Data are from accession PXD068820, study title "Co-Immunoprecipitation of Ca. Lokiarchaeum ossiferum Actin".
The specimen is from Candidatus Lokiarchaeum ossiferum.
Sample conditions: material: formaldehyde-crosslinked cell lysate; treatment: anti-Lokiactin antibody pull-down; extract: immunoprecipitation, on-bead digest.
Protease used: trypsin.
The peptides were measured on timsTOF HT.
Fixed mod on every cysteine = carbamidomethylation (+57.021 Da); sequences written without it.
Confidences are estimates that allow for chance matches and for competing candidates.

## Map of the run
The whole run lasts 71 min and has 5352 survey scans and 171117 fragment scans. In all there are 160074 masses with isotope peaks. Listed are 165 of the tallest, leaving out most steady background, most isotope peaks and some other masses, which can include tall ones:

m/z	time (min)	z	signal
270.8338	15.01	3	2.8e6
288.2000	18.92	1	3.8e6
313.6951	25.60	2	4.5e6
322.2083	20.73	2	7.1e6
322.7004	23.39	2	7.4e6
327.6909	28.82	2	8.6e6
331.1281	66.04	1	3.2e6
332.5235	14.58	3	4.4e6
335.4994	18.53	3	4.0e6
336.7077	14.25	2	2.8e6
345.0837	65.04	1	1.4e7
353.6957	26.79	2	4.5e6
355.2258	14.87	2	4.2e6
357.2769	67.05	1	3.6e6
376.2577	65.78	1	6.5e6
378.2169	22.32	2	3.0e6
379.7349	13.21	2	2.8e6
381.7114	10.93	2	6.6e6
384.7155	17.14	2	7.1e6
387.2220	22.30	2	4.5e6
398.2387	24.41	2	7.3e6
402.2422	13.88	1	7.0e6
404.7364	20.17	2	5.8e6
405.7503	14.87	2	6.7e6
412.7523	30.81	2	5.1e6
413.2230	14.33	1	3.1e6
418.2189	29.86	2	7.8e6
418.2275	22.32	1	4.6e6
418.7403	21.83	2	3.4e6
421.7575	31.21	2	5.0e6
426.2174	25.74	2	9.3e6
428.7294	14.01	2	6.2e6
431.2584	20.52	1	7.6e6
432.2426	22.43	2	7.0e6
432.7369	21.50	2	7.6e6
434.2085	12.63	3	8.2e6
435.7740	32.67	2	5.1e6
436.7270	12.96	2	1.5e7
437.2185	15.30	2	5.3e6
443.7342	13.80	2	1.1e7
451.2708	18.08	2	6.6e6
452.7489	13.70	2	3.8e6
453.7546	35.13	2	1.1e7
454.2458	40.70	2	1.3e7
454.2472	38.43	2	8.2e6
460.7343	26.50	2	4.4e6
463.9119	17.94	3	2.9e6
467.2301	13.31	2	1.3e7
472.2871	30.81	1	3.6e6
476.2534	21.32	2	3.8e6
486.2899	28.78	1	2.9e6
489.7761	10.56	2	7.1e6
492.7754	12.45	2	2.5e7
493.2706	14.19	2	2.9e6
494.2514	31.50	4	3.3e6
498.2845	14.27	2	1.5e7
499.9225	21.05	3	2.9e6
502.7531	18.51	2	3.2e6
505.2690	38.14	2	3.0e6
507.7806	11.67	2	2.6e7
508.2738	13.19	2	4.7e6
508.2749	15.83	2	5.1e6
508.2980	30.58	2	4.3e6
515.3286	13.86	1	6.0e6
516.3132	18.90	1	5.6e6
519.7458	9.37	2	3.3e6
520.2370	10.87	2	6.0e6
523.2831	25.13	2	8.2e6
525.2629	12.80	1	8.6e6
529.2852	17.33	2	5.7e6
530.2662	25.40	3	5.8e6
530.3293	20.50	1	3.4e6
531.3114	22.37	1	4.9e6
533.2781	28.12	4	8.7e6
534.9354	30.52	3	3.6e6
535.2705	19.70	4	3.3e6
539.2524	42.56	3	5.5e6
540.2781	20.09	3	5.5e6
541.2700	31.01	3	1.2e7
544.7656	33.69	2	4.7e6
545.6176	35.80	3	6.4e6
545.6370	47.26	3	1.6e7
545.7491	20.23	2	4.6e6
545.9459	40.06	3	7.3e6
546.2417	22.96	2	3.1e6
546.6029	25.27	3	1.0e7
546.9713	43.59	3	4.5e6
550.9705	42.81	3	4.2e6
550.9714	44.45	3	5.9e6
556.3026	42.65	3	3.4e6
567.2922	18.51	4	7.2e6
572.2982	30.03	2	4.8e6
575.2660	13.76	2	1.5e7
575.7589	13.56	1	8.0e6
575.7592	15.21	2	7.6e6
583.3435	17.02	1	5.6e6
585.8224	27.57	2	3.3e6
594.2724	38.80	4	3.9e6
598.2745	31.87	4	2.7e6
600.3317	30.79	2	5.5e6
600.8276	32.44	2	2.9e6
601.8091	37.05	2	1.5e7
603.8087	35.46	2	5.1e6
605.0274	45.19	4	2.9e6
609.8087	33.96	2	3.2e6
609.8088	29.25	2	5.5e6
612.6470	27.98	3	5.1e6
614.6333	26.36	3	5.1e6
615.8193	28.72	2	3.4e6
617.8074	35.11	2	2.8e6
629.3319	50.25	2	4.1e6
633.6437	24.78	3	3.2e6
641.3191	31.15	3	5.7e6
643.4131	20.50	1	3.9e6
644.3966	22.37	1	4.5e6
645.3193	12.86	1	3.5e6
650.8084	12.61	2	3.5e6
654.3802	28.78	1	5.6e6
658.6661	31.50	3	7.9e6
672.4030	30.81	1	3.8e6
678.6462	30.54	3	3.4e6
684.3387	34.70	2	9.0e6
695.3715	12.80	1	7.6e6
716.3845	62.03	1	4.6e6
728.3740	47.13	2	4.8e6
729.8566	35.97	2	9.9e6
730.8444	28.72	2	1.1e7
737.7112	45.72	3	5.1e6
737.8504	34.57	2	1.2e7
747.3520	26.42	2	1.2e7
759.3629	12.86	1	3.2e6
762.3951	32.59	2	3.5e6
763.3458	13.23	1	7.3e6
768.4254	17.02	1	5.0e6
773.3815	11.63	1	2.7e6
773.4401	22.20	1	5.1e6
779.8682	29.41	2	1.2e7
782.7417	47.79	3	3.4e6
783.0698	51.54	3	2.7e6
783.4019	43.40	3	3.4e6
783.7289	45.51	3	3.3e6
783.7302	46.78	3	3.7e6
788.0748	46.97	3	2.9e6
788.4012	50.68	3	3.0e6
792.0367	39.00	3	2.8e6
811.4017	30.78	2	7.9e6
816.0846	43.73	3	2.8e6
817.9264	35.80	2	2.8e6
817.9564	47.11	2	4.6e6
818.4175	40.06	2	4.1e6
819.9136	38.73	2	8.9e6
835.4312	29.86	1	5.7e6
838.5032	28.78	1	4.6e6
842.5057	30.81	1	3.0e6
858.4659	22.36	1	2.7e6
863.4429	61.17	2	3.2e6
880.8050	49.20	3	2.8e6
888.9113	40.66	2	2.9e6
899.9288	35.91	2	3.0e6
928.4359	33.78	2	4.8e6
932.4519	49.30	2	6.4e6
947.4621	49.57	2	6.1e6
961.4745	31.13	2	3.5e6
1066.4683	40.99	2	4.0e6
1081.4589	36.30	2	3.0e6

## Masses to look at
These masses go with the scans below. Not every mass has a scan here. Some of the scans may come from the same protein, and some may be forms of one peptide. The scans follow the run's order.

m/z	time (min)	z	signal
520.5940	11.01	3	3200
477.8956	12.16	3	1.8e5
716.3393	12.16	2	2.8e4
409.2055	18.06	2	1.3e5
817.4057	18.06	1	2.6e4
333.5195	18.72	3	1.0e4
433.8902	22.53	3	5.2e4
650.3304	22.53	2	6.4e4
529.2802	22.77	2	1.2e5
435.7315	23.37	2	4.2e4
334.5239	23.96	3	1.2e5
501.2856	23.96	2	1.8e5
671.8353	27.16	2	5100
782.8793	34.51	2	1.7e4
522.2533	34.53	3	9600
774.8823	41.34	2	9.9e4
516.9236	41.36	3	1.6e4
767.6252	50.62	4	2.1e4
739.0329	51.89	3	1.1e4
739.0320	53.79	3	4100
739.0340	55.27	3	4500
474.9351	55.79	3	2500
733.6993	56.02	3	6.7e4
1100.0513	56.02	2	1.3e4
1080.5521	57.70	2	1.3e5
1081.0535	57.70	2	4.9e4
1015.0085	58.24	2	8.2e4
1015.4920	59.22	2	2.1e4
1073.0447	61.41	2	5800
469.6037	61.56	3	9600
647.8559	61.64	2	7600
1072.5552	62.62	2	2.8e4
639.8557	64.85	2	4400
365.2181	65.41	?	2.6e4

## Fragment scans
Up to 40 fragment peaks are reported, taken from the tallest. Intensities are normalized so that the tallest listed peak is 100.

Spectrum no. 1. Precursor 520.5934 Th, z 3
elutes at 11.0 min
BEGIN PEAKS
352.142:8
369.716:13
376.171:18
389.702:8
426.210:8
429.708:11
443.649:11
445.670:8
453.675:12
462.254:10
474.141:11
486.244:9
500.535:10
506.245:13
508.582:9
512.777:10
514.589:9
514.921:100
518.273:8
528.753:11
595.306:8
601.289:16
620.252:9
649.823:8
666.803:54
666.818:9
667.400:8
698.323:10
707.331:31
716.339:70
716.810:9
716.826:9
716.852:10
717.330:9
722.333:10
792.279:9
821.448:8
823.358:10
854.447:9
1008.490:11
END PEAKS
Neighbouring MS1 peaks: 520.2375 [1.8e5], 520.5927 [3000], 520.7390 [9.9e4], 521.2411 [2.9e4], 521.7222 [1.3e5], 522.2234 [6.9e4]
Sequences that fit:
  KVGREPATTEDNDK	0.99
Source protein: Gelsolin-like domain-containing protein (NEF87_004609, A0ABY6HXS0)
Peak assignments:
352.142: y6-H2O^2
369.716: b7^2
462.254: b9-NH3^2
514.589: precursor-H2O^3
514.921: precursor-NH3^3
620.252: y5
649.823: b12^2
666.803: y12^2
667.400: b6
698.323: b13-H2O^2
707.331: b13^2
716.339: y13^2

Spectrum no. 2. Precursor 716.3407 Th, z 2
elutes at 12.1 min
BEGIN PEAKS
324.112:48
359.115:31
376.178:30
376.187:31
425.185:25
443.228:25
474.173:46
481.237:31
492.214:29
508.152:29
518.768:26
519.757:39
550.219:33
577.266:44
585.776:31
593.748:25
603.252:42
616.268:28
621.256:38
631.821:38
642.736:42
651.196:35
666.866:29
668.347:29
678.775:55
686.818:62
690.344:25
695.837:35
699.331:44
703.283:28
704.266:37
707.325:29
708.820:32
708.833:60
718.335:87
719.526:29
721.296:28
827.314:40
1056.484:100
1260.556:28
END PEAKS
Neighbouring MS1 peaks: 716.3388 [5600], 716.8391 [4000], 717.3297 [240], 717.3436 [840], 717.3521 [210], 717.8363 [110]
Sequences that fit:
  VGREPATTEDNDK	0.90
Source protein: Gelsolin-like domain-containing protein (NEF87_004609, A0ABY6HXS0)
Peak assignments:
376.187: y3
577.266: b11-NH3^2
585.776: b11^2
703.283: y6-H2O
704.266: y6-NH3
707.325: precursor-H2O^2
721.296: y6
1056.484: b10

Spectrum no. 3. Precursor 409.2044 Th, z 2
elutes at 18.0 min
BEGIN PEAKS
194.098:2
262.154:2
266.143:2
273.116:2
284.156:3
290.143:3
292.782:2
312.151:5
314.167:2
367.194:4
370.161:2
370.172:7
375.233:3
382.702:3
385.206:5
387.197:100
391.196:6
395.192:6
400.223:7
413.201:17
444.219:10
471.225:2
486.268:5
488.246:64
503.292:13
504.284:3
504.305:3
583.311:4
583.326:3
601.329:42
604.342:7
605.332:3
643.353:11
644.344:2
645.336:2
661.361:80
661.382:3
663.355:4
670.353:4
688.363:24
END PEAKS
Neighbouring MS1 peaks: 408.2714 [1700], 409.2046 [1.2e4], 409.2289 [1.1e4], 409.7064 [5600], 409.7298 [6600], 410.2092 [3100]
Sequences that fit:
  ESLTPDR	0.99
Source protein: Gelsolin-like domain-containing protein (NEF87_004609, A0ABY6HXS0)
Peak assignments:
273.116: y2-NH3
290.143: y2
312.151: b3-H2O
370.172: y3-NH3
387.197: y3
413.201: b4-H2O
471.225: y4-NH3
488.246: y4
583.326: y5-H2O
601.329: y5
670.353: y6-H2O
688.363: y6

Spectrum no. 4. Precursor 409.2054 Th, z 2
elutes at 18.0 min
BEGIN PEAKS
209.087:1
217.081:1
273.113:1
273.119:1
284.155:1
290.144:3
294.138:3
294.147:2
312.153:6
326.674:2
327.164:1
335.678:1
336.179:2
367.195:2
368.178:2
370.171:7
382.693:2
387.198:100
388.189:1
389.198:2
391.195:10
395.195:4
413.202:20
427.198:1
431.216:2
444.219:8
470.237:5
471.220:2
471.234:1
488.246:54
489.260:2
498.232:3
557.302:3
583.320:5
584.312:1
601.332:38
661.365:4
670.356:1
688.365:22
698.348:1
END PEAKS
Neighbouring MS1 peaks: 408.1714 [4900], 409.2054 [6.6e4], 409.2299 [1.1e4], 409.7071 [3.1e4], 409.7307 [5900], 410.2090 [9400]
The same precursor as scan 3 and at about the same time. The peaks in common include scan 3's y2, y3, y4, y5 and y6.
Sequences that fit:
  ESLTPDR	0.99
Source protein: Gelsolin-like domain-containing protein (NEF87_004609, A0ABY6HXS0)
Peak assignments:
217.081: b2
273.119: y2-NH3
290.144: y2
312.153: b3-H2O
335.678: y6-H2O^2
370.171: y3-NH3
387.198: y3
413.202: b4-H2O
431.216: b4
470.237: y4-H2O
471.220: y4-NH3
488.246: y4
583.320: y5-H2O
584.312: y5-NH3
601.332: y5
670.356: y6-H2O
688.365: y6

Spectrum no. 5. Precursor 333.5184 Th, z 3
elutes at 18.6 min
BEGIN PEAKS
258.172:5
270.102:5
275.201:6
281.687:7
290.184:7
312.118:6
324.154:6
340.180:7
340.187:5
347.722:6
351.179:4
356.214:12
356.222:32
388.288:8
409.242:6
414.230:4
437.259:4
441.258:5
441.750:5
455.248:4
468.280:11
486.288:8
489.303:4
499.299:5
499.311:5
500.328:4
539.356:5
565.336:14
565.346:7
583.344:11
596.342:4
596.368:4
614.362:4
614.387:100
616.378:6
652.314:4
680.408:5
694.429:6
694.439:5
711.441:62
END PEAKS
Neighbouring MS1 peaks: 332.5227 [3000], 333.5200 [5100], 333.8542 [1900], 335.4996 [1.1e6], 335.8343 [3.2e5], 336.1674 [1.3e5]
Sequences that fit:
  TDAPPELKK	0.80
  another sequence or form	0.20
Source protein: Gelsolin-like domain-containing protein (NEF87_004609, A0ABY6HXS0), if the peptide is right
Peak assignments:
324.154: internal PPE
340.187: internal PEL
356.222: y6^2
388.288: y3
468.280: internal PELK
565.336: internal PPELK
596.368: y5-H2O
614.387: y5
711.441: y6

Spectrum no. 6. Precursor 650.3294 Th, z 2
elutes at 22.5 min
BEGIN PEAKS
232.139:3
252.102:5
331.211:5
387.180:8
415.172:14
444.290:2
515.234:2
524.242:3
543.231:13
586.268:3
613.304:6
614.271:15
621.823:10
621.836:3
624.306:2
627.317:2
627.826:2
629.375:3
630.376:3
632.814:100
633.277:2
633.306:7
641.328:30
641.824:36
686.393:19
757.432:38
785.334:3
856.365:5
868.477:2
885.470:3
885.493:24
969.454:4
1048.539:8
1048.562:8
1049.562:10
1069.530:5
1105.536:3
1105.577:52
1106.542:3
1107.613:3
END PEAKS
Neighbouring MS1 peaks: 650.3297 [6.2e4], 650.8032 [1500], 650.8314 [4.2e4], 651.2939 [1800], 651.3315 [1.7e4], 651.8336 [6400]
Sequences that fit:
  GHGYQAGNAIVGR	0.99
Source protein: Gelsolin-like domain-containing protein (NEF87_004609, A0ABY6HXS0)
Peak assignments:
232.139: y2
331.211: y3
387.180: a4
415.172: b4
444.290: y4
515.234: a5
543.231: b5
613.304: y12-NH3^2
614.271: b6
621.823: y12^2
629.375: y6
641.328: precursor-H2O^2
641.824: precursor-NH3^2
686.393: y7
757.432: y8
785.334: b8
856.365: b9
868.477: y9-NH3
885.493: y9
969.454: b10
1048.562: y10
1049.562: y10+i
1105.577: y11

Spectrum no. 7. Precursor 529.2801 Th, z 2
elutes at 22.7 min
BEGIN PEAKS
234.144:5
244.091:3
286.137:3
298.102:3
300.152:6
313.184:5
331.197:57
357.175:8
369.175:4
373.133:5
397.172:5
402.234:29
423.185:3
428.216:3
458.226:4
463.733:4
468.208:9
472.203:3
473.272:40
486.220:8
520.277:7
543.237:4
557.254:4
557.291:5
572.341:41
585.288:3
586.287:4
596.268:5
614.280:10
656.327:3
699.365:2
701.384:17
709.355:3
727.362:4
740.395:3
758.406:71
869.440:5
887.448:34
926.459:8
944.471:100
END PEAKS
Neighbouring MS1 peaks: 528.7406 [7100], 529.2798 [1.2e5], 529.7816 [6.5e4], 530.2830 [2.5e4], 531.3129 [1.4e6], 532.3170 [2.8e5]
Sequences that fit:
  LGEGEVAAPSK	0.99
Source protein: Gelsolin-like domain-containing protein (NEF87_004609, A0ABY6HXS0)
Peak assignments:
234.144: y2
244.091: internal GEG
300.152: b3
313.184: y3-H2O
331.197: y3
357.175: b4
373.133: internal GEGE
402.234: y4
458.226: a5
463.733: y10-H2O^2
468.208: b5-H2O
473.272: y5
486.220: b5
520.277: precursor-H2O^2
557.291: a6
572.341: y6
585.288: b6
656.327: b7
699.365: a8
701.384: y7
709.355: b8-H2O
727.362: b8
740.395: y8-H2O
758.406: y8
869.440: y9-H2O
887.448: y9
926.459: y10-H2O
944.471: y10

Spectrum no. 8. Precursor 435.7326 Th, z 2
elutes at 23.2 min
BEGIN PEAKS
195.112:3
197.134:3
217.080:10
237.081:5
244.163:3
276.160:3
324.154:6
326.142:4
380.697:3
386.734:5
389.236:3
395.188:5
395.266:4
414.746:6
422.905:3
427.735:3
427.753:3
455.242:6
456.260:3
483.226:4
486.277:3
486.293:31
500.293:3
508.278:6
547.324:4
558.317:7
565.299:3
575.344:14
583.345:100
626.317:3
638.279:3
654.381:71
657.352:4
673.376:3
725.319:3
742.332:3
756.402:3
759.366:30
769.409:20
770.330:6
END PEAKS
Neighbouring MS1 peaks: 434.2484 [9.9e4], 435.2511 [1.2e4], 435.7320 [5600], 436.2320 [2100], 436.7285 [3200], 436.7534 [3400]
Sequences that fit:
  TDAPPELK	0.99
Source protein: Gelsolin-like domain-containing protein (NEF87_004609, A0ABY6HXS0)
Peak assignments:
195.112: internal PP
217.080: b2
324.154: internal PPE
389.236: y3
486.293: y4
583.345: y5
654.381: y6
769.409: y7

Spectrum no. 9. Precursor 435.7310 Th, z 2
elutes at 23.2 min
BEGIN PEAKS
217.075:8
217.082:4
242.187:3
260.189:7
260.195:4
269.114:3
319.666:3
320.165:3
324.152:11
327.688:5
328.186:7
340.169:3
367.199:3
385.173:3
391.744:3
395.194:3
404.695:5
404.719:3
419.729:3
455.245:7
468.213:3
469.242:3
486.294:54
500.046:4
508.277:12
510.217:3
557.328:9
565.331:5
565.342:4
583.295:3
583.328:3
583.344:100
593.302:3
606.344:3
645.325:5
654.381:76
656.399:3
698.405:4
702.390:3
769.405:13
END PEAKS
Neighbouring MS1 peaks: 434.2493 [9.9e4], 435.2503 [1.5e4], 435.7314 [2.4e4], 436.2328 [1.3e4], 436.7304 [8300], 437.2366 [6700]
Same precursor as scan 8 and at about the same time. Recurring here: scan 8's b2, y4, y5, y6 and y7.
Sequences that fit:
  TDAPPELK	0.99
Source protein: Gelsolin-like domain-containing protein (NEF87_004609, A0ABY6HXS0)
Peak assignments:
217.082: b2
242.187: y2-H2O
260.195: y2
385.173: b4
395.194: internal APPE
486.294: y4
565.331: y5-H2O
583.344: y5
654.381: y6
769.405: y7

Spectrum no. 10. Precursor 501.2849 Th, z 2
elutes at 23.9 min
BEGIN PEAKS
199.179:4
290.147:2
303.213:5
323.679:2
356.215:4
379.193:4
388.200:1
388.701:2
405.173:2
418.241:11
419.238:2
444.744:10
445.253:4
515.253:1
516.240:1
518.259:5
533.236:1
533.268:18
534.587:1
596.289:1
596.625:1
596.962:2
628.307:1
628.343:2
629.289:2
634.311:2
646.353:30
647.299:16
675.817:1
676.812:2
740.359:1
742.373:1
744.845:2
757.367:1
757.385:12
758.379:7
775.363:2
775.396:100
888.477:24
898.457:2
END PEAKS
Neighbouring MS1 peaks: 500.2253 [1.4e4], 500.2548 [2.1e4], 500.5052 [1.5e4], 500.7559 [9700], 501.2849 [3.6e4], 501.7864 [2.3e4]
Sequences that fit:
  IIEIDDRK	0.99
Source protein: Gelsolin-like domain-containing protein (NEF87_004609, A0ABY6HXS0)
Peak assignments:
199.179: a2
303.213: y2
323.679: y5^2
356.215: b3
379.193: y6-H2O^2
388.200: y6^2
418.241: y3
444.744: y7^2
515.253: y4-H2O
516.240: y4-NH3
533.268: y4
628.343: y5-H2O
646.353: y5
757.385: y6-H2O
775.396: y6
888.477: y7

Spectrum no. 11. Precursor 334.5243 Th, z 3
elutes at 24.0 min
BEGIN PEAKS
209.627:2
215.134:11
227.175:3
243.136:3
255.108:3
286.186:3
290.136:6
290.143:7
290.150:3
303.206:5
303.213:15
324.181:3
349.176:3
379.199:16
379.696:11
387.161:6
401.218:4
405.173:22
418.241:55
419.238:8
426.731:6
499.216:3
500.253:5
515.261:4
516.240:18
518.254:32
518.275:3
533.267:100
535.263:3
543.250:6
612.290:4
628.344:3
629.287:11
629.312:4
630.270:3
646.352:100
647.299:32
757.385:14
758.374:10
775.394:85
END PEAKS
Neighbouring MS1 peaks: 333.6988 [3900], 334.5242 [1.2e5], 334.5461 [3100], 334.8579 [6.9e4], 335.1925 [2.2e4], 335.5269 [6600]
Same neutral mass as scan 10, at another charge and at about the same time. Recurring here: scan 10's y2, y3, y4, y5 and y6.
Sequences that fit:
  IIEIDDRK	0.99
Source protein: Gelsolin-like domain-containing protein (NEF87_004609, A0ABY6HXS0)
Peak assignments:
209.627: y3^2
227.175: b2
243.136: internal IE
286.186: y2-NH3
303.213: y2
379.199: y6-H2O^2
387.161: internal DDR
401.218: y3-NH3
418.241: y3
515.261: y4-H2O
516.240: y4-NH3
533.267: y4
628.344: y5-H2O
646.352: y5
757.385: y6-H2O
758.374: y6-NH3
775.394: y6

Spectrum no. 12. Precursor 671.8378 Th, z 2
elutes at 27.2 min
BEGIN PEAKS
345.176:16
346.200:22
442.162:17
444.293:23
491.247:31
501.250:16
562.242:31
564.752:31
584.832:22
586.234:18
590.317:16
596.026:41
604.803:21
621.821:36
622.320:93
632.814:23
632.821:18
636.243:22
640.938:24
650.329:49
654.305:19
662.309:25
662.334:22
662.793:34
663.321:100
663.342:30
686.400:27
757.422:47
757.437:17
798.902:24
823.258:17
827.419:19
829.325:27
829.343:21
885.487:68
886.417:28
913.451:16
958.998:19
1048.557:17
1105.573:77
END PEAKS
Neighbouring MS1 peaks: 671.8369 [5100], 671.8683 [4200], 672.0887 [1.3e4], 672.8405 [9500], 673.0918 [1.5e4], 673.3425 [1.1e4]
Against scan 6, this peptide measures about 43.02 Da heavier. The peaks in common include that scan's y4, y7, y8, y9, y10, y11 and y12^2. Shifted by that mass: scan 6's b5 to 586.234.
Sequences that fit:
  [+43.0058]-GHGYQAGNAIVGR	0.75
  another sequence or form	0.25
Source protein: Gelsolin-like domain-containing protein (NEF87_004609, A0ABY6HXS0), if the peptide is right
Peak assignments:
444.293: y4
586.234: b5
621.821: y12^2
663.321: precursor-NH3^2
686.400: y7
757.437: y8
885.487: y9
1048.557: y10
1105.573: y11

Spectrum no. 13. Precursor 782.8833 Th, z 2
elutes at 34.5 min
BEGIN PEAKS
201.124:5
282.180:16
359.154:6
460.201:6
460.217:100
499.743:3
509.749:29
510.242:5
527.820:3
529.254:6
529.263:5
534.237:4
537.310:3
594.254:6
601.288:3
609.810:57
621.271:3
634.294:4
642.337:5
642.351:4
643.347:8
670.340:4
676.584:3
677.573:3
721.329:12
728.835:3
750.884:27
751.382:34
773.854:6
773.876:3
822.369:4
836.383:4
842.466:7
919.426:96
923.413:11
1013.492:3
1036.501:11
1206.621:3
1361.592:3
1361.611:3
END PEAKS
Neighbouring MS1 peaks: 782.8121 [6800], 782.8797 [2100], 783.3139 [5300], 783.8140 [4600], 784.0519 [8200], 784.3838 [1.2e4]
Sequences that fit:
  KDDGILSLEQM[+15.9949]DGK	0.99
Source protein: Gelsolin-like domain-containing protein (NEF87_004609, A0ABY6HXS0)
Peak assignments:
359.154: b3
509.749: y9-H2O^2
510.242: y9-NH3^2
529.263: b5
594.254: y5
642.351: b6
750.884: precursor-CH4SO^2
751.382: precursor-CH4SO^2+i
773.876: precursor-H2O^2
836.383: y7
842.466: b8
923.413: y8
1036.501: y9
1206.621: y11
1361.611: b12

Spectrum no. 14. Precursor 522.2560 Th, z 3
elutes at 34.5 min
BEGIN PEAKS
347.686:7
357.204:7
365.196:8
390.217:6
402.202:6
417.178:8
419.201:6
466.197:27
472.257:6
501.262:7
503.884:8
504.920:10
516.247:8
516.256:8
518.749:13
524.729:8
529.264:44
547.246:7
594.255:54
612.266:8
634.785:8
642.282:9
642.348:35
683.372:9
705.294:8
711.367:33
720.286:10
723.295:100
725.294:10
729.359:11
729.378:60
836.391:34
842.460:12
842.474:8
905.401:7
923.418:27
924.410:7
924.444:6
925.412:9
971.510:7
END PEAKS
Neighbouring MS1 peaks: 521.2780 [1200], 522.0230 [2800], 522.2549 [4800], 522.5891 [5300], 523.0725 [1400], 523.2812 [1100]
The same neutral mass as scan 13, in a different charge state and at about the same time. Recurring here: that scan's b5, b6, b8, y5, y7 and y8.
Sequences that fit:
  KDDGILSLEQM[+15.9949]DGK	0.90
Source protein: Gelsolin-like domain-containing protein (NEF87_004609, A0ABY6HXS0)
Peak assignments:
365.196: b7^2
402.202: y4-CH4SO
466.197: y4
516.256: precursor-H2O^3
518.749: y9^2
529.264: b5
594.255: y5
642.348: b6
705.294: y6-H2O
711.367: b7-H2O
723.295: y6
729.378: b7
836.391: y7
842.460: b8
905.401: y8-H2O
923.418: y8
971.510: b9

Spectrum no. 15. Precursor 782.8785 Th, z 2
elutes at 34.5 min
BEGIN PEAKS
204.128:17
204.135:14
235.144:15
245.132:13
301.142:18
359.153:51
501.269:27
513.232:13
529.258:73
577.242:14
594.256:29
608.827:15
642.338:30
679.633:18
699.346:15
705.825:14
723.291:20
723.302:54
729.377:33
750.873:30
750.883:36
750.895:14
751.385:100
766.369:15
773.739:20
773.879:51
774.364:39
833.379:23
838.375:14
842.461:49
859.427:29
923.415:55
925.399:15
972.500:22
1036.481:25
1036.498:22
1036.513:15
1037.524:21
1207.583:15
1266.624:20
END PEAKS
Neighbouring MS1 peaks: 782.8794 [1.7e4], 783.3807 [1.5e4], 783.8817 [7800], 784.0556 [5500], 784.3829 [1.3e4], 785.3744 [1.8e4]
Same neutral mass as scan 14, in a different charge state and at about the same time. The peaks in common include scan 14's b5, b6, b7, b8, y5, y6 and y8.
Sequences that fit:
  KDDGILSLEQM[+15.9949]DGK	0.99
Source protein: Gelsolin-like domain-containing protein (NEF87_004609, A0ABY6HXS0)
Peak assignments:
204.135: y2
359.153: b3
501.269: a5
529.258: b5
594.256: y5
642.338: b6
723.302: y6
729.377: b7
750.883: precursor-CH4SO^2
773.879: precursor-H2O^2
774.364: precursor-NH3^2
842.461: b8
923.415: y8
972.500: y9-CH4SO
1036.498: y9

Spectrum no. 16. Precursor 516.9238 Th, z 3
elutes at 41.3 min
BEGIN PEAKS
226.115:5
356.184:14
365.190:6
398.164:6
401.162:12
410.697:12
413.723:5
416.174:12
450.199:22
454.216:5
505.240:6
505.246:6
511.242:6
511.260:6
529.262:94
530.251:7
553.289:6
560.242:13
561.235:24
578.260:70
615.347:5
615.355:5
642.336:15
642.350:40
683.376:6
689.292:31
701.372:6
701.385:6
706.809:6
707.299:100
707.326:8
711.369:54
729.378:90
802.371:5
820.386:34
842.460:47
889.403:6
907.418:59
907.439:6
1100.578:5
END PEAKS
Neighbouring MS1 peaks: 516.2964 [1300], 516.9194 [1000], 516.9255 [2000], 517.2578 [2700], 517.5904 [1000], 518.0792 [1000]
Compared with scan 15, the neutral mass is about 15.99 Da lighter. Shared peaks include that scan's b5, b6, b7 and b8. Shifted by that mass: that scan's y5 to 578.260, y6 to 707.299, y8 to 907.418.
Sequences that fit:
  KDDGILSLEQMDGK	0.99
Source protein: Gelsolin-like domain-containing protein (NEF87_004609, A0ABY6HXS0)
Peak assignments:
226.115: b2-H2O
356.184: b7-H2O^2
365.190: b7^2
398.164: b4-H2O
410.697: y7^2
416.174: b4
450.199: y4
454.216: y8^2
511.242: precursor-NH3^3
529.262: b5
560.242: y5-H2O
561.235: y5-NH3
578.260: y5
642.350: b6
689.292: y6-H2O
701.385: a7
707.299: y6
711.369: b7-H2O
729.378: b7
802.371: y7-H2O
820.386: y7
842.460: b8
889.403: y8-H2O
907.418: y8

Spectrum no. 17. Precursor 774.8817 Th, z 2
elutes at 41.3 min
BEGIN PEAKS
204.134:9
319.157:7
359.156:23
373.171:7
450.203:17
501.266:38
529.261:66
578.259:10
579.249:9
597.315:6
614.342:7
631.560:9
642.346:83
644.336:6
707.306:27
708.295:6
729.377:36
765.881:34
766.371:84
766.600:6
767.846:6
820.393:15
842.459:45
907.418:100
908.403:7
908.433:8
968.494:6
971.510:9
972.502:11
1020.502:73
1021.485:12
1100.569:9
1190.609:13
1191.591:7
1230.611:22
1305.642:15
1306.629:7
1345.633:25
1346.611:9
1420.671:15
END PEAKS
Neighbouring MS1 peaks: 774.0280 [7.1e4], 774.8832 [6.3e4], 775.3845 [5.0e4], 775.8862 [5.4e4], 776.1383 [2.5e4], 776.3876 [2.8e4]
The same neutral mass as scan 16, at another charge and at about the same time. Shared peaks include scan 16's b6, b7, b8, y4, y5, y6, y7 and y8.
Sequences that fit:
  KDDGILSLEQMDGK	0.99
Source protein: Gelsolin-like domain-containing protein (NEF87_004609, A0ABY6HXS0)
Peak assignments:
204.134: y2
319.157: y3
359.156: b3
450.203: y4
501.266: a5
529.261: b5
578.259: y5
642.346: b6
707.306: y6
729.377: b7
765.881: precursor-H2O^2
766.371: precursor-NH3^2
820.393: y7
842.459: b8
907.418: y8
971.510: b9
1020.502: y9
1190.609: y11
1230.611: b11
1305.642: y12
1345.633: b12
1420.671: y13

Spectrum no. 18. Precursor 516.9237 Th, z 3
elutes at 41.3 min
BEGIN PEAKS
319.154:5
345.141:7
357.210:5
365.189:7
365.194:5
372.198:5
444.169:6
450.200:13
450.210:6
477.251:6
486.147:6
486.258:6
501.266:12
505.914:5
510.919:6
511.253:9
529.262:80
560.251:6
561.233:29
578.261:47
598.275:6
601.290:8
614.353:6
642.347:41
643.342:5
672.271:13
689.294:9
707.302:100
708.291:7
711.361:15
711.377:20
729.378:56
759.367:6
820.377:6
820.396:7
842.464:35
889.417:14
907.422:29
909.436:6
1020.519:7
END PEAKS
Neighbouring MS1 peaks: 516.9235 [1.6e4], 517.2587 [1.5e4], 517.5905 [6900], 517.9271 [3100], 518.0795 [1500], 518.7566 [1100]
Same precursor as scan 16 and at about the same time. Recurring here: that scan's b7, b7^2, b8, y4, y5, y6, y7 and y8.
Sequences that fit:
  KDDGILSLEQMDGK	0.90
Source protein: Gelsolin-like domain-containing protein (NEF87_004609, A0ABY6HXS0)
Peak assignments:
365.194: b7^2
450.200: y4
477.251: b9-H2O^2
486.258: b9^2
501.266: a5
510.919: precursor-H2O^3
511.253: precursor-NH3^3
529.262: b5
560.251: y5-H2O
561.233: y5-NH3
578.261: y5
614.353: a6
642.347: b6
689.294: y6-H2O
707.302: y6
711.361: b7-H2O
729.378: b7
820.396: y7
842.464: b8
889.417: y8-H2O
907.422: y8
1020.519: y9

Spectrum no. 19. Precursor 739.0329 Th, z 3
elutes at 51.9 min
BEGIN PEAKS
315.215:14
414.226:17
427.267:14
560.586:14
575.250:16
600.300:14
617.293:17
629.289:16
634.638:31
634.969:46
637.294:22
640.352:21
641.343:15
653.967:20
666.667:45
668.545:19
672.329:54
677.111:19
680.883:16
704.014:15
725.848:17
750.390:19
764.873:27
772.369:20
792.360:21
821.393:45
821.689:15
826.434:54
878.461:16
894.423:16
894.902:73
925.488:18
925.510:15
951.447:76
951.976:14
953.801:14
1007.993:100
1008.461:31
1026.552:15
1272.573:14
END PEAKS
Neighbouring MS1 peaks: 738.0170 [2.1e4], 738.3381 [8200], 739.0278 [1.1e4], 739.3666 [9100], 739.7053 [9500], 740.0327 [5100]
Sequences that fit:
  SIIIM[+15.9949]DEENQTVWLWHGK	0.90
Source protein: Gelsolin-like domain-containing protein (NEF87_004609, A0ABY6HXS0)
Peak assignments:
634.638: y15^3
634.969: y15^3+i
640.352: y5
672.329: y16^3
821.393: y13^2
826.434: y6
894.902: y14^2
925.510: y7
951.447: y15^2
1007.993: y16^2
1026.552: y8
1272.573: b11-H2O

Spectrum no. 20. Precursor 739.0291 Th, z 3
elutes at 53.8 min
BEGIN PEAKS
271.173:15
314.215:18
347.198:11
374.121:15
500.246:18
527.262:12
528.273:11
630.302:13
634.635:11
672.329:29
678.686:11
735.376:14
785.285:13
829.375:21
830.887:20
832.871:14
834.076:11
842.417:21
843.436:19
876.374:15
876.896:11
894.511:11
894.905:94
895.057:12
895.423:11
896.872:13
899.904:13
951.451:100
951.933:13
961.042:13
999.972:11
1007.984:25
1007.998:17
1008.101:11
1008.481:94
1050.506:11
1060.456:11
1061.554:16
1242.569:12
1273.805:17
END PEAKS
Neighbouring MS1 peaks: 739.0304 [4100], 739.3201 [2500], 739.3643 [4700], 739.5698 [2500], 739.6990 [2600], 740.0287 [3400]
Sequences that fit:
  SIIIMDEENQTVW[+15.9949]LWHGK	0.35
  another sequence or form	0.65
Source protein: Gelsolin-like domain-containing protein (NEF87_004609, A0ABY6HXS0), if the peptide is right
Peak assignments:
527.262: y4
829.375: y13^2
842.417: y6
894.905: y14^2
951.451: y15^2
1007.984: y16^2

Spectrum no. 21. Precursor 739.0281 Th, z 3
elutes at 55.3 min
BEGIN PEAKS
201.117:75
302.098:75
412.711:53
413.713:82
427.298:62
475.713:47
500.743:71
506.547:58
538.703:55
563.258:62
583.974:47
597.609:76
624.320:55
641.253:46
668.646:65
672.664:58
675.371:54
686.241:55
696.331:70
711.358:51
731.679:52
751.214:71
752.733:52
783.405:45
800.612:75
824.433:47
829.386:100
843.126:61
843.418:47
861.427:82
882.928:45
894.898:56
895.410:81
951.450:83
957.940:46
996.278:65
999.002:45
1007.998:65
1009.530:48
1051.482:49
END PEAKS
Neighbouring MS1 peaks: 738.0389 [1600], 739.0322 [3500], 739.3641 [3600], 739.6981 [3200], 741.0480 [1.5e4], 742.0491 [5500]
Sequences that fit:
  SIIIMDEENQTVW[+15.9949]LWHGK	0.15
  SIIIMDEENQTVWLW[+15.9949]HGK	0.15
  another sequence or form	0.70
Source protein: Gelsolin-like domain-containing protein (NEF87_004609, A0ABY6HXS0), if the peptide is right
Peak assignments for the leading candidate:
427.298: b4
829.386: y13^2
894.898: y14^2
951.450: y15^2
999.002: y16-H2O^2
1007.998: y16^2

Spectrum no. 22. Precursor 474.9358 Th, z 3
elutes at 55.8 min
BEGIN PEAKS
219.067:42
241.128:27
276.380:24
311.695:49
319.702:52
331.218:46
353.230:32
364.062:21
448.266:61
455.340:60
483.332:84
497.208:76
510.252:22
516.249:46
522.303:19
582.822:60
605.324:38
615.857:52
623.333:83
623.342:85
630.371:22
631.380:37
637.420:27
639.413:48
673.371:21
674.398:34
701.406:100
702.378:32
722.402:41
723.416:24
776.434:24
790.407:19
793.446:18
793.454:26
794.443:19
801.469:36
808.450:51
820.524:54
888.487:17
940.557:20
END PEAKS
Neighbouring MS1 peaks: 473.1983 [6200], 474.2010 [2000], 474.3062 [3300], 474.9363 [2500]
Sequences that fit:
  KGAIIM[+15.9949]AVLSEFK	0.90
Source protein: Gelsolin-like domain-containing protein (NEF87_004609, A0ABY6HXS0)
Peak assignments:
483.332: b5
510.252: y4
605.324: y5-H2O
623.342: y5
630.371: b6
701.406: b7
722.402: y6
776.434: y7-NH3
793.446: y7

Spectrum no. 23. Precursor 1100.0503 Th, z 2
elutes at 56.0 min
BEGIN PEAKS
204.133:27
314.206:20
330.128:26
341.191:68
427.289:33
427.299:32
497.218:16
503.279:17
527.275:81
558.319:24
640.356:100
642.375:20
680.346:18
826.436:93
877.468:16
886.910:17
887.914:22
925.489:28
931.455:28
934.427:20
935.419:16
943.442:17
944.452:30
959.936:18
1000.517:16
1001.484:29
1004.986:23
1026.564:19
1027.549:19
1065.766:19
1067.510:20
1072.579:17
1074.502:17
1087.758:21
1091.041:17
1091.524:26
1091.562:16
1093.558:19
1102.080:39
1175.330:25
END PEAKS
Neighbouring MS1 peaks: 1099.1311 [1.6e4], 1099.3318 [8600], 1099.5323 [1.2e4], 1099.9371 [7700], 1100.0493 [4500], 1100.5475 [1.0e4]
Relative to scan 19, the neutral mass is about 15.99 Da lighter. Recurring here: scan 19's y5, y6, y7 and y8. Shifted by that mass, divided by the ion's charge: that scan's y14^2 to 886.910, y15^2 to 943.442.
Sequences that fit:
  SIIIMDEENQTVWLWHGK	0.99
Source protein: Gelsolin-like domain-containing protein (NEF87_004609, A0ABY6HXS0)
Peak assignments:
204.133: y2
314.206: b3
341.191: y3
427.289: b4
527.275: y4
640.356: y5
826.436: y6
886.910: y14^2
925.489: y7
931.455: b8
934.427: y15-H2O^2
943.442: y15^2
1026.564: y8
1091.041: precursor-H2O^2
1091.524: precursor-NH3^2

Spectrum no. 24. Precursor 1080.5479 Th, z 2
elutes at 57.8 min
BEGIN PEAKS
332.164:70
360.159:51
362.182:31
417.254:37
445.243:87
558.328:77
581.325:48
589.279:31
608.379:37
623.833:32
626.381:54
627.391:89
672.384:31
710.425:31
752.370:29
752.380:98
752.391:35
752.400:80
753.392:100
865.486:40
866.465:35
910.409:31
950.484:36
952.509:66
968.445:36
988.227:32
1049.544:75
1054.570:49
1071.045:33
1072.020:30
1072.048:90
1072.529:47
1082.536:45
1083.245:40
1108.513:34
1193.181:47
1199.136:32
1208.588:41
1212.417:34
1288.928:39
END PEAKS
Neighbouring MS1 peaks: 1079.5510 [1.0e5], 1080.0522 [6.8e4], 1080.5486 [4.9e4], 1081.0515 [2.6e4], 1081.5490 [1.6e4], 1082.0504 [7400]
Sequences that fit:
  LM[+15.9949]ALLNCQFTSIGNSVFTK	0.99
Source protein: Gelsolin-like domain-containing protein (NEF87_004609, A0ABY6HXS0)
Peak assignments:
332.164: b3
417.254: a4
445.243: b4
558.328: b5
581.325: y5
608.379: b6-CH4SO
672.384: b6
752.391: y7
865.486: y8
950.484: y17^2
952.509: y9
1072.020: precursor-NH3^2
1072.529: precursor-NH3^2+i
1208.588: b10

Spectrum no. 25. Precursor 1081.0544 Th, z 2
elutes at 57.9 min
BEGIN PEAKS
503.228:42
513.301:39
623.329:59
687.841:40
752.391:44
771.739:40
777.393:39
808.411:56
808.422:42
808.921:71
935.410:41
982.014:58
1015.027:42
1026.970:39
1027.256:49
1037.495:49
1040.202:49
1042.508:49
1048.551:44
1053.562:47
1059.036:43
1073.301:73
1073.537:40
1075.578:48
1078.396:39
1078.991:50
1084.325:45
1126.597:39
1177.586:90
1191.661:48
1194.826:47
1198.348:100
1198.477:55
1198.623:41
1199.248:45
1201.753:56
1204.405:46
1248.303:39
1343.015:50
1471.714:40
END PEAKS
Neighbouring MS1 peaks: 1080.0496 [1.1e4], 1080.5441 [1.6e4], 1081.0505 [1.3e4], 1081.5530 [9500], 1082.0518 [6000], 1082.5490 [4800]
Sequences that fit:
  LM[+15.9949]ALLNCQFTSIGNSVFTK via the M+1 peak	0.55
  another sequence or form	0.45
Source protein: Gelsolin-like domain-containing protein (NEF87_004609, A0ABY6HXS0), if the peptide is right
Peak assignments:
752.391: y7
1048.551: precursor-CH4SO^2
1053.562: y10
1471.714: y13-NH3

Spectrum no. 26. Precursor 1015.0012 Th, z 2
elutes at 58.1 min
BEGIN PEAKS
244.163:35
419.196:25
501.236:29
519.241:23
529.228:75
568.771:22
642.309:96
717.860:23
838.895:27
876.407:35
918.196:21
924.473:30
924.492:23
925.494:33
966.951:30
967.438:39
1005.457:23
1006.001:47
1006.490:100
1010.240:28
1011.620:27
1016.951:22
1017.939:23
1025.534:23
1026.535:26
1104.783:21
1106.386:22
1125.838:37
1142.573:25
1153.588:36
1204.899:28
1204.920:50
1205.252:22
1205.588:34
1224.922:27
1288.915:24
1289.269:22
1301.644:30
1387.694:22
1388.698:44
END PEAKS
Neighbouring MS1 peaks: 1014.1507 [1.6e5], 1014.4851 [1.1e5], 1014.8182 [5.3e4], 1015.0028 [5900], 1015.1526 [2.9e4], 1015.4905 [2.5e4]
Sequences that fit:
  VENGEISFQTGSFFEIPK	0.90
Source protein: Gelsolin-like domain-containing protein (NEF87_004609, A0ABY6HXS0)
Peak assignments:
244.163: y2
529.228: b5
642.309: b6
876.407: b8
924.473: y8
1006.001: precursor-H2O^2
1006.490: precursor-NH3^2
1025.534: y9
1026.535: y9+i
1153.588: y10
1387.694: y12

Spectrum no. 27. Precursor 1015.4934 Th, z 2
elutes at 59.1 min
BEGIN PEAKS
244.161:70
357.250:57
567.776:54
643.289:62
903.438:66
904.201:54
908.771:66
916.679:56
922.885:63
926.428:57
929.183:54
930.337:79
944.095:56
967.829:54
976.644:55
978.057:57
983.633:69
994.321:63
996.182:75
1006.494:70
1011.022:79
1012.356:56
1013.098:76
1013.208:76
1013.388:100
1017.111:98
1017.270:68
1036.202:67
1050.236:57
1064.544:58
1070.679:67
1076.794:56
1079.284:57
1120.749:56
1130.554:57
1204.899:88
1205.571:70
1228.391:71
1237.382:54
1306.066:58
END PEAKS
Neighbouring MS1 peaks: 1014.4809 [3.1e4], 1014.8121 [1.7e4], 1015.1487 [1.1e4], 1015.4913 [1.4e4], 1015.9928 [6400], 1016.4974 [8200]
Sequences that fit: none found

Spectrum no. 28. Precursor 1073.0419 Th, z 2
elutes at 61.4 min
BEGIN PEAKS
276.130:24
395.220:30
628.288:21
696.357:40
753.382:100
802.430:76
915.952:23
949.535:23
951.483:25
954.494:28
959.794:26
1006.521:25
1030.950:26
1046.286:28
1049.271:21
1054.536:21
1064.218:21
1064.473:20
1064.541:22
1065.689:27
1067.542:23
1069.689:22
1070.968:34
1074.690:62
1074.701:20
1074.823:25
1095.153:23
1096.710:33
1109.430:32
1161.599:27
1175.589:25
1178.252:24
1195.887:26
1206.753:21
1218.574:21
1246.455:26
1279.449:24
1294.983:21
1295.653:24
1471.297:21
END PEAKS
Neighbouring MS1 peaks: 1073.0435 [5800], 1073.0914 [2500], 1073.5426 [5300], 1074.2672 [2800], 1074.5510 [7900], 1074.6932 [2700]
Sequences that fit: none found

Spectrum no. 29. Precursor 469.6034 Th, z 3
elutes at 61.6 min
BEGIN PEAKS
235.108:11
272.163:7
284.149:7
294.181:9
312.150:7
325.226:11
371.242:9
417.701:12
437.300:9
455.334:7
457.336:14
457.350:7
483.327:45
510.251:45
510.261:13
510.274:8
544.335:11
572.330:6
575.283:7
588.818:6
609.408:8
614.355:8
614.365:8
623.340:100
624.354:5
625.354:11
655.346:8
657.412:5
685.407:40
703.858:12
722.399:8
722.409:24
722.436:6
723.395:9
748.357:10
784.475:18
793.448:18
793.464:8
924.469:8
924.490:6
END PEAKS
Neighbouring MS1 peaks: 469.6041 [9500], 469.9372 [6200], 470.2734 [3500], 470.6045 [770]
Compared with scan 22, this peptide measures about 16.00 Da lighter. Shared peaks include that scan's b5, y4, y5, y6 and y7. Shifted by that mass: scan 22's b6 to 614.365, b7 to 685.407.
Sequences that fit:
  KGAIIMAVLSEFK	0.99
Source protein: Gelsolin-like domain-containing protein (NEF87_004609, A0ABY6HXS0)
Peak assignments:
294.181: y2
455.334: a5
483.327: b5
510.251: y4
614.365: b6
623.340: y5
657.412: a7
685.407: b7
722.409: y6
784.475: b8
793.448: y7
924.490: y8

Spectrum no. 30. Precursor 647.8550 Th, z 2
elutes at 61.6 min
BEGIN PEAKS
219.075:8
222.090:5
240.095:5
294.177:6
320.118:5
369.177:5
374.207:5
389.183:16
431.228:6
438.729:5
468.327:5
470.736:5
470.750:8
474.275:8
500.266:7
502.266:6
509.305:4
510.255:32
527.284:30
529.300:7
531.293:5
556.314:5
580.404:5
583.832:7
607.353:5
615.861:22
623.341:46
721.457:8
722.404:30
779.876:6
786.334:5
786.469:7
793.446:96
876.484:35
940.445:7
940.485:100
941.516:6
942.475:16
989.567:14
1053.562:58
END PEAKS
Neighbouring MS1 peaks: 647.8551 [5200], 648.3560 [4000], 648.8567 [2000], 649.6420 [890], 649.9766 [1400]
Compared with scan 22, the neutral mass is about 128.09 Da lighter. The peaks in common include that scan's y4, y5, y6 and y7.
Sequences that fit:
  GAIIM[+15.9949]AVLSEFK	0.99
Source protein: Gelsolin-like domain-containing protein (NEF87_004609, A0ABY6HXS0)
Peak assignments:
294.177: y2
431.228: internal IM[+15.9949]AV
470.750: y8^2
474.275: a5
502.266: b5
509.305: b6-CH4SO
510.255: y4
527.284: y9^2
583.832: y10^2
615.861: precursor-CH4SO^2
623.341: y5
721.457: b8-CH4SO
722.404: y6
793.446: y7
876.484: y8-CH4SO
940.485: y8
989.567: y9-CH4SO
1053.562: y9

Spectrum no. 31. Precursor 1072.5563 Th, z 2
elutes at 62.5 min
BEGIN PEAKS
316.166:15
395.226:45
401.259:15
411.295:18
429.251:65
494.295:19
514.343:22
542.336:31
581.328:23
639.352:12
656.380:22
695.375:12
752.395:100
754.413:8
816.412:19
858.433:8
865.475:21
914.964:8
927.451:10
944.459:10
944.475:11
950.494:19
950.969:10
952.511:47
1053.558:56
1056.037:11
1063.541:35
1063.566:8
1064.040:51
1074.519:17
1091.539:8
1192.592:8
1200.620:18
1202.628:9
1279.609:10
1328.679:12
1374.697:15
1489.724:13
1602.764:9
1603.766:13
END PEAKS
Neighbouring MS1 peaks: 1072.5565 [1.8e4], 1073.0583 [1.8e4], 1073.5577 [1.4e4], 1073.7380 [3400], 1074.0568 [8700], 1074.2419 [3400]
Against scan 24, the neutral mass is about 15.98 Da lighter. Shared peaks include that scan's y5, y7, y8, y9 and y17^2. Shifted by that mass: scan 24's b4 to 429.251, b5 to 542.336, b10 to 1192.592.
Sequences that fit:
  LMALLNCQFTSIGNSVFTK	0.99
Source protein: Gelsolin-like domain-containing protein (NEF87_004609, A0ABY6HXS0)
Peak assignments:
316.166: b3
395.226: y3
401.259: a4
429.251: b4
494.295: y4
514.343: a5
542.336: b5
581.328: y5
639.352: b6-NH3
656.380: b6
695.375: y6
752.395: y7
816.412: b7
858.433: y15^2
865.475: y8
914.964: y16^2
927.451: b8-NH3
944.475: b8
950.494: y17^2
952.511: y9
1053.558: y10
1063.541: precursor-H2O^2
1064.040: precursor-NH3^2
1074.519: b9-NH3
1091.539: b9
1192.592: b10
1200.620: y11
1279.609: b11
1328.679: y12
1374.697: b12-H2O
1602.764: y14
1603.766: y14+i

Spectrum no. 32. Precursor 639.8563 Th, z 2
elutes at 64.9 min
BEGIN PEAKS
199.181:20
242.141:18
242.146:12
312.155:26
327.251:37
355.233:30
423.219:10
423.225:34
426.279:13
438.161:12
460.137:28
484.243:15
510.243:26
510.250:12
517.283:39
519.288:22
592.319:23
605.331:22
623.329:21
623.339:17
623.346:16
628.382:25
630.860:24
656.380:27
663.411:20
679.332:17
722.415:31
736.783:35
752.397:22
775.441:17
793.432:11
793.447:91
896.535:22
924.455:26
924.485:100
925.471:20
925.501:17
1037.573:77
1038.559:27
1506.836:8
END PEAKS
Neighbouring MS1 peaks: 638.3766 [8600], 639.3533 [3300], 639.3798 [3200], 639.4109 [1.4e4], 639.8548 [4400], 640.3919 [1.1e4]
Compared with scan 30, the neutral mass is about 16.00 Da lighter. Shared peaks include scan 30's y4, y5, y6 and y7. Moved by the same mass, divided by the ion's charge: that scan's y8 to 924.485, y9 to 1037.573, y9^2 to 519.288.
Sequences that fit:
  GAIIMAVLSEFK	0.99
Source protein: Gelsolin-like domain-containing protein (NEF87_004609, A0ABY6HXS0)
Peak assignments:
242.146: b3
355.233: b4
423.225: y3
510.250: y4
519.288: y9^2
605.331: y5-H2O
623.339: y5
628.382: a7
630.860: precursor-H2O^2
656.380: b7
722.415: y6
775.441: y7-H2O
793.447: y7
924.485: y8
1037.573: y9

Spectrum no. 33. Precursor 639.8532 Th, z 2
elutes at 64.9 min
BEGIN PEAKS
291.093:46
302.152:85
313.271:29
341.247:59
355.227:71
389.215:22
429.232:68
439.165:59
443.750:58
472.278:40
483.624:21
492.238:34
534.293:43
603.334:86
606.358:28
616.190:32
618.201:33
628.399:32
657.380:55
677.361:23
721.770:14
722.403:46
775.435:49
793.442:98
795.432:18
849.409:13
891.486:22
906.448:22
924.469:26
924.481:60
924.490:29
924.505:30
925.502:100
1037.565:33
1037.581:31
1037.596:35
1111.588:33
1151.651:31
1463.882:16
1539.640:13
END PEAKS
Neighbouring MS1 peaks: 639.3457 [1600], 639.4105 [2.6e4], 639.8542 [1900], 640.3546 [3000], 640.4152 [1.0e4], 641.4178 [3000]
Same precursor as scan 32 and at about the same time. Shared peaks include that scan's b4, y6, y7, y8 and y9.
Sequences that fit:
  GAIIMAVLSEFK	0.90
Source protein: Gelsolin-like domain-containing protein (NEF87_004609, A0ABY6HXS0)
Peak assignments:
302.152: internal MAV
355.227: b4
429.232: internal VLSE
492.238: y4-H2O
722.403: y6
775.435: y7-H2O
793.442: y7
924.490: y8
1037.565: y9

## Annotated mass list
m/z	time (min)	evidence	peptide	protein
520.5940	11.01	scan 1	KVGREPATTEDNDK	Gelsolin-like domain-containing protein (A0ABY6HXS0)
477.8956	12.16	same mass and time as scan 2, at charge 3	VGREPATTEDNDK	Gelsolin-like domain-containing protein (A0ABY6HXS0)
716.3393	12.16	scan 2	VGREPATTEDNDK	Gelsolin-like domain-containing protein (A0ABY6HXS0)
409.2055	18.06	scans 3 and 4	ESLTPDR	Gelsolin-like domain-containing protein (A0ABY6HXS0)
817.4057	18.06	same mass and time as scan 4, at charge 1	ESLTPDR	Gelsolin-like domain-containing protein (A0ABY6HXS0)
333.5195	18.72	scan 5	TDAPPELKK (uncertain)	Gelsolin-like domain-containing protein (A0ABY6HXS0), if the peptide is right
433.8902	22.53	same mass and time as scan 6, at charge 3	GHGYQAGNAIVGR	Gelsolin-like domain-containing protein (A0ABY6HXS0)
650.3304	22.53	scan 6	GHGYQAGNAIVGR	Gelsolin-like domain-containing protein (A0ABY6HXS0)
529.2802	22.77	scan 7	LGEGEVAAPSK	Gelsolin-like domain-containing protein (A0ABY6HXS0)
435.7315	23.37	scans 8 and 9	TDAPPELK	Gelsolin-like domain-containing protein (A0ABY6HXS0)
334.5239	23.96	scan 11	IIEIDDRK	Gelsolin-like domain-containing protein (A0ABY6HXS0)
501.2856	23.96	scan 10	IIEIDDRK	Gelsolin-like domain-containing protein (A0ABY6HXS0)
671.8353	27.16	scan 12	[+43.0058]-GHGYQAGNAIVGR (uncertain)	Gelsolin-like domain-containing protein (A0ABY6HXS0), if the peptide is right
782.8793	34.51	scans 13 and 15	KDDGILSLEQM[+15.9949]DGK	Gelsolin-like domain-containing protein (A0ABY6HXS0)
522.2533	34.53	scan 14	KDDGILSLEQM[+15.9949]DGK	Gelsolin-like domain-containing protein (A0ABY6HXS0)
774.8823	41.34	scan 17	KDDGILSLEQMDGK	Gelsolin-like domain-containing protein (A0ABY6HXS0)
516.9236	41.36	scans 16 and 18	KDDGILSLEQMDGK	Gelsolin-like domain-containing protein (A0ABY6HXS0)
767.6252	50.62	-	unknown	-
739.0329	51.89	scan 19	SIIIM[+15.9949]DEENQTVWLWHGK	Gelsolin-like domain-containing protein (A0ABY6HXS0)
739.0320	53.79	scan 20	SIIIMDEENQTVW[+15.9949]LWHGK (only a guess)	Gelsolin-like domain-containing protein (A0ABY6HXS0), if the peptide is right
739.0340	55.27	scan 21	SIIIMDEENQTVW[+15.9949]LWHGK (only a guess)	Gelsolin-like domain-containing protein (A0ABY6HXS0), if the peptide is right
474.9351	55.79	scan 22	KGAIIM[+15.9949]AVLSEFK	Gelsolin-like domain-containing protein (A0ABY6HXS0)
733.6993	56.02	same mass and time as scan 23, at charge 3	SIIIMDEENQTVWLWHGK	Gelsolin-like domain-containing protein (A0ABY6HXS0)
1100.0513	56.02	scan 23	SIIIMDEENQTVWLWHGK	Gelsolin-like domain-containing protein (A0ABY6HXS0)
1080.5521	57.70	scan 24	LM[+15.9949]ALLNCQFTSIGNSVFTK	Gelsolin-like domain-containing protein (A0ABY6HXS0)
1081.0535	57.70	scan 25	LM[+15.9949]ALLNCQFTSIGNSVFTK via the M+1 peak (uncertain)	Gelsolin-like domain-containing protein (A0ABY6HXS0), if the peptide is right
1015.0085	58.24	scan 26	VENGEISFQTGSFFEIPK	Gelsolin-like domain-containing protein (A0ABY6HXS0)
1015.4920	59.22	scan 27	unknown	-
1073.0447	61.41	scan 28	unknown	-
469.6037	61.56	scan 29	KGAIIMAVLSEFK	Gelsolin-like domain-containing protein (A0ABY6HXS0)
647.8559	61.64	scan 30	GAIIM[+15.9949]AVLSEFK	Gelsolin-like domain-containing protein (A0ABY6HXS0)
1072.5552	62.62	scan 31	LMALLNCQFTSIGNSVFTK	Gelsolin-like domain-containing protein (A0ABY6HXS0)
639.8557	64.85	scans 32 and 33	GAIIMAVLSEFK	Gelsolin-like domain-containing protein (A0ABY6HXS0)
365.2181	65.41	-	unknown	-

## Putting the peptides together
- Scans 1, 2, 3, 4, 6, 7, 8, 9, 10, 11, 13, 14, 15, 16, 17, 18, 19, 22, 23, 24, 26, 29, 30, 31, 32 and 33: 13 peptides of Gelsolin-like domain-containing protein (NEF87_004609, A0ABY6HXS0). These scans cover residues 27-51, 70-82, 87-137, 143-150, 172-184, 191-204 and 210-227 of its 240 residues. Scans 5, 12, 20, 21 and 25 may belong here too.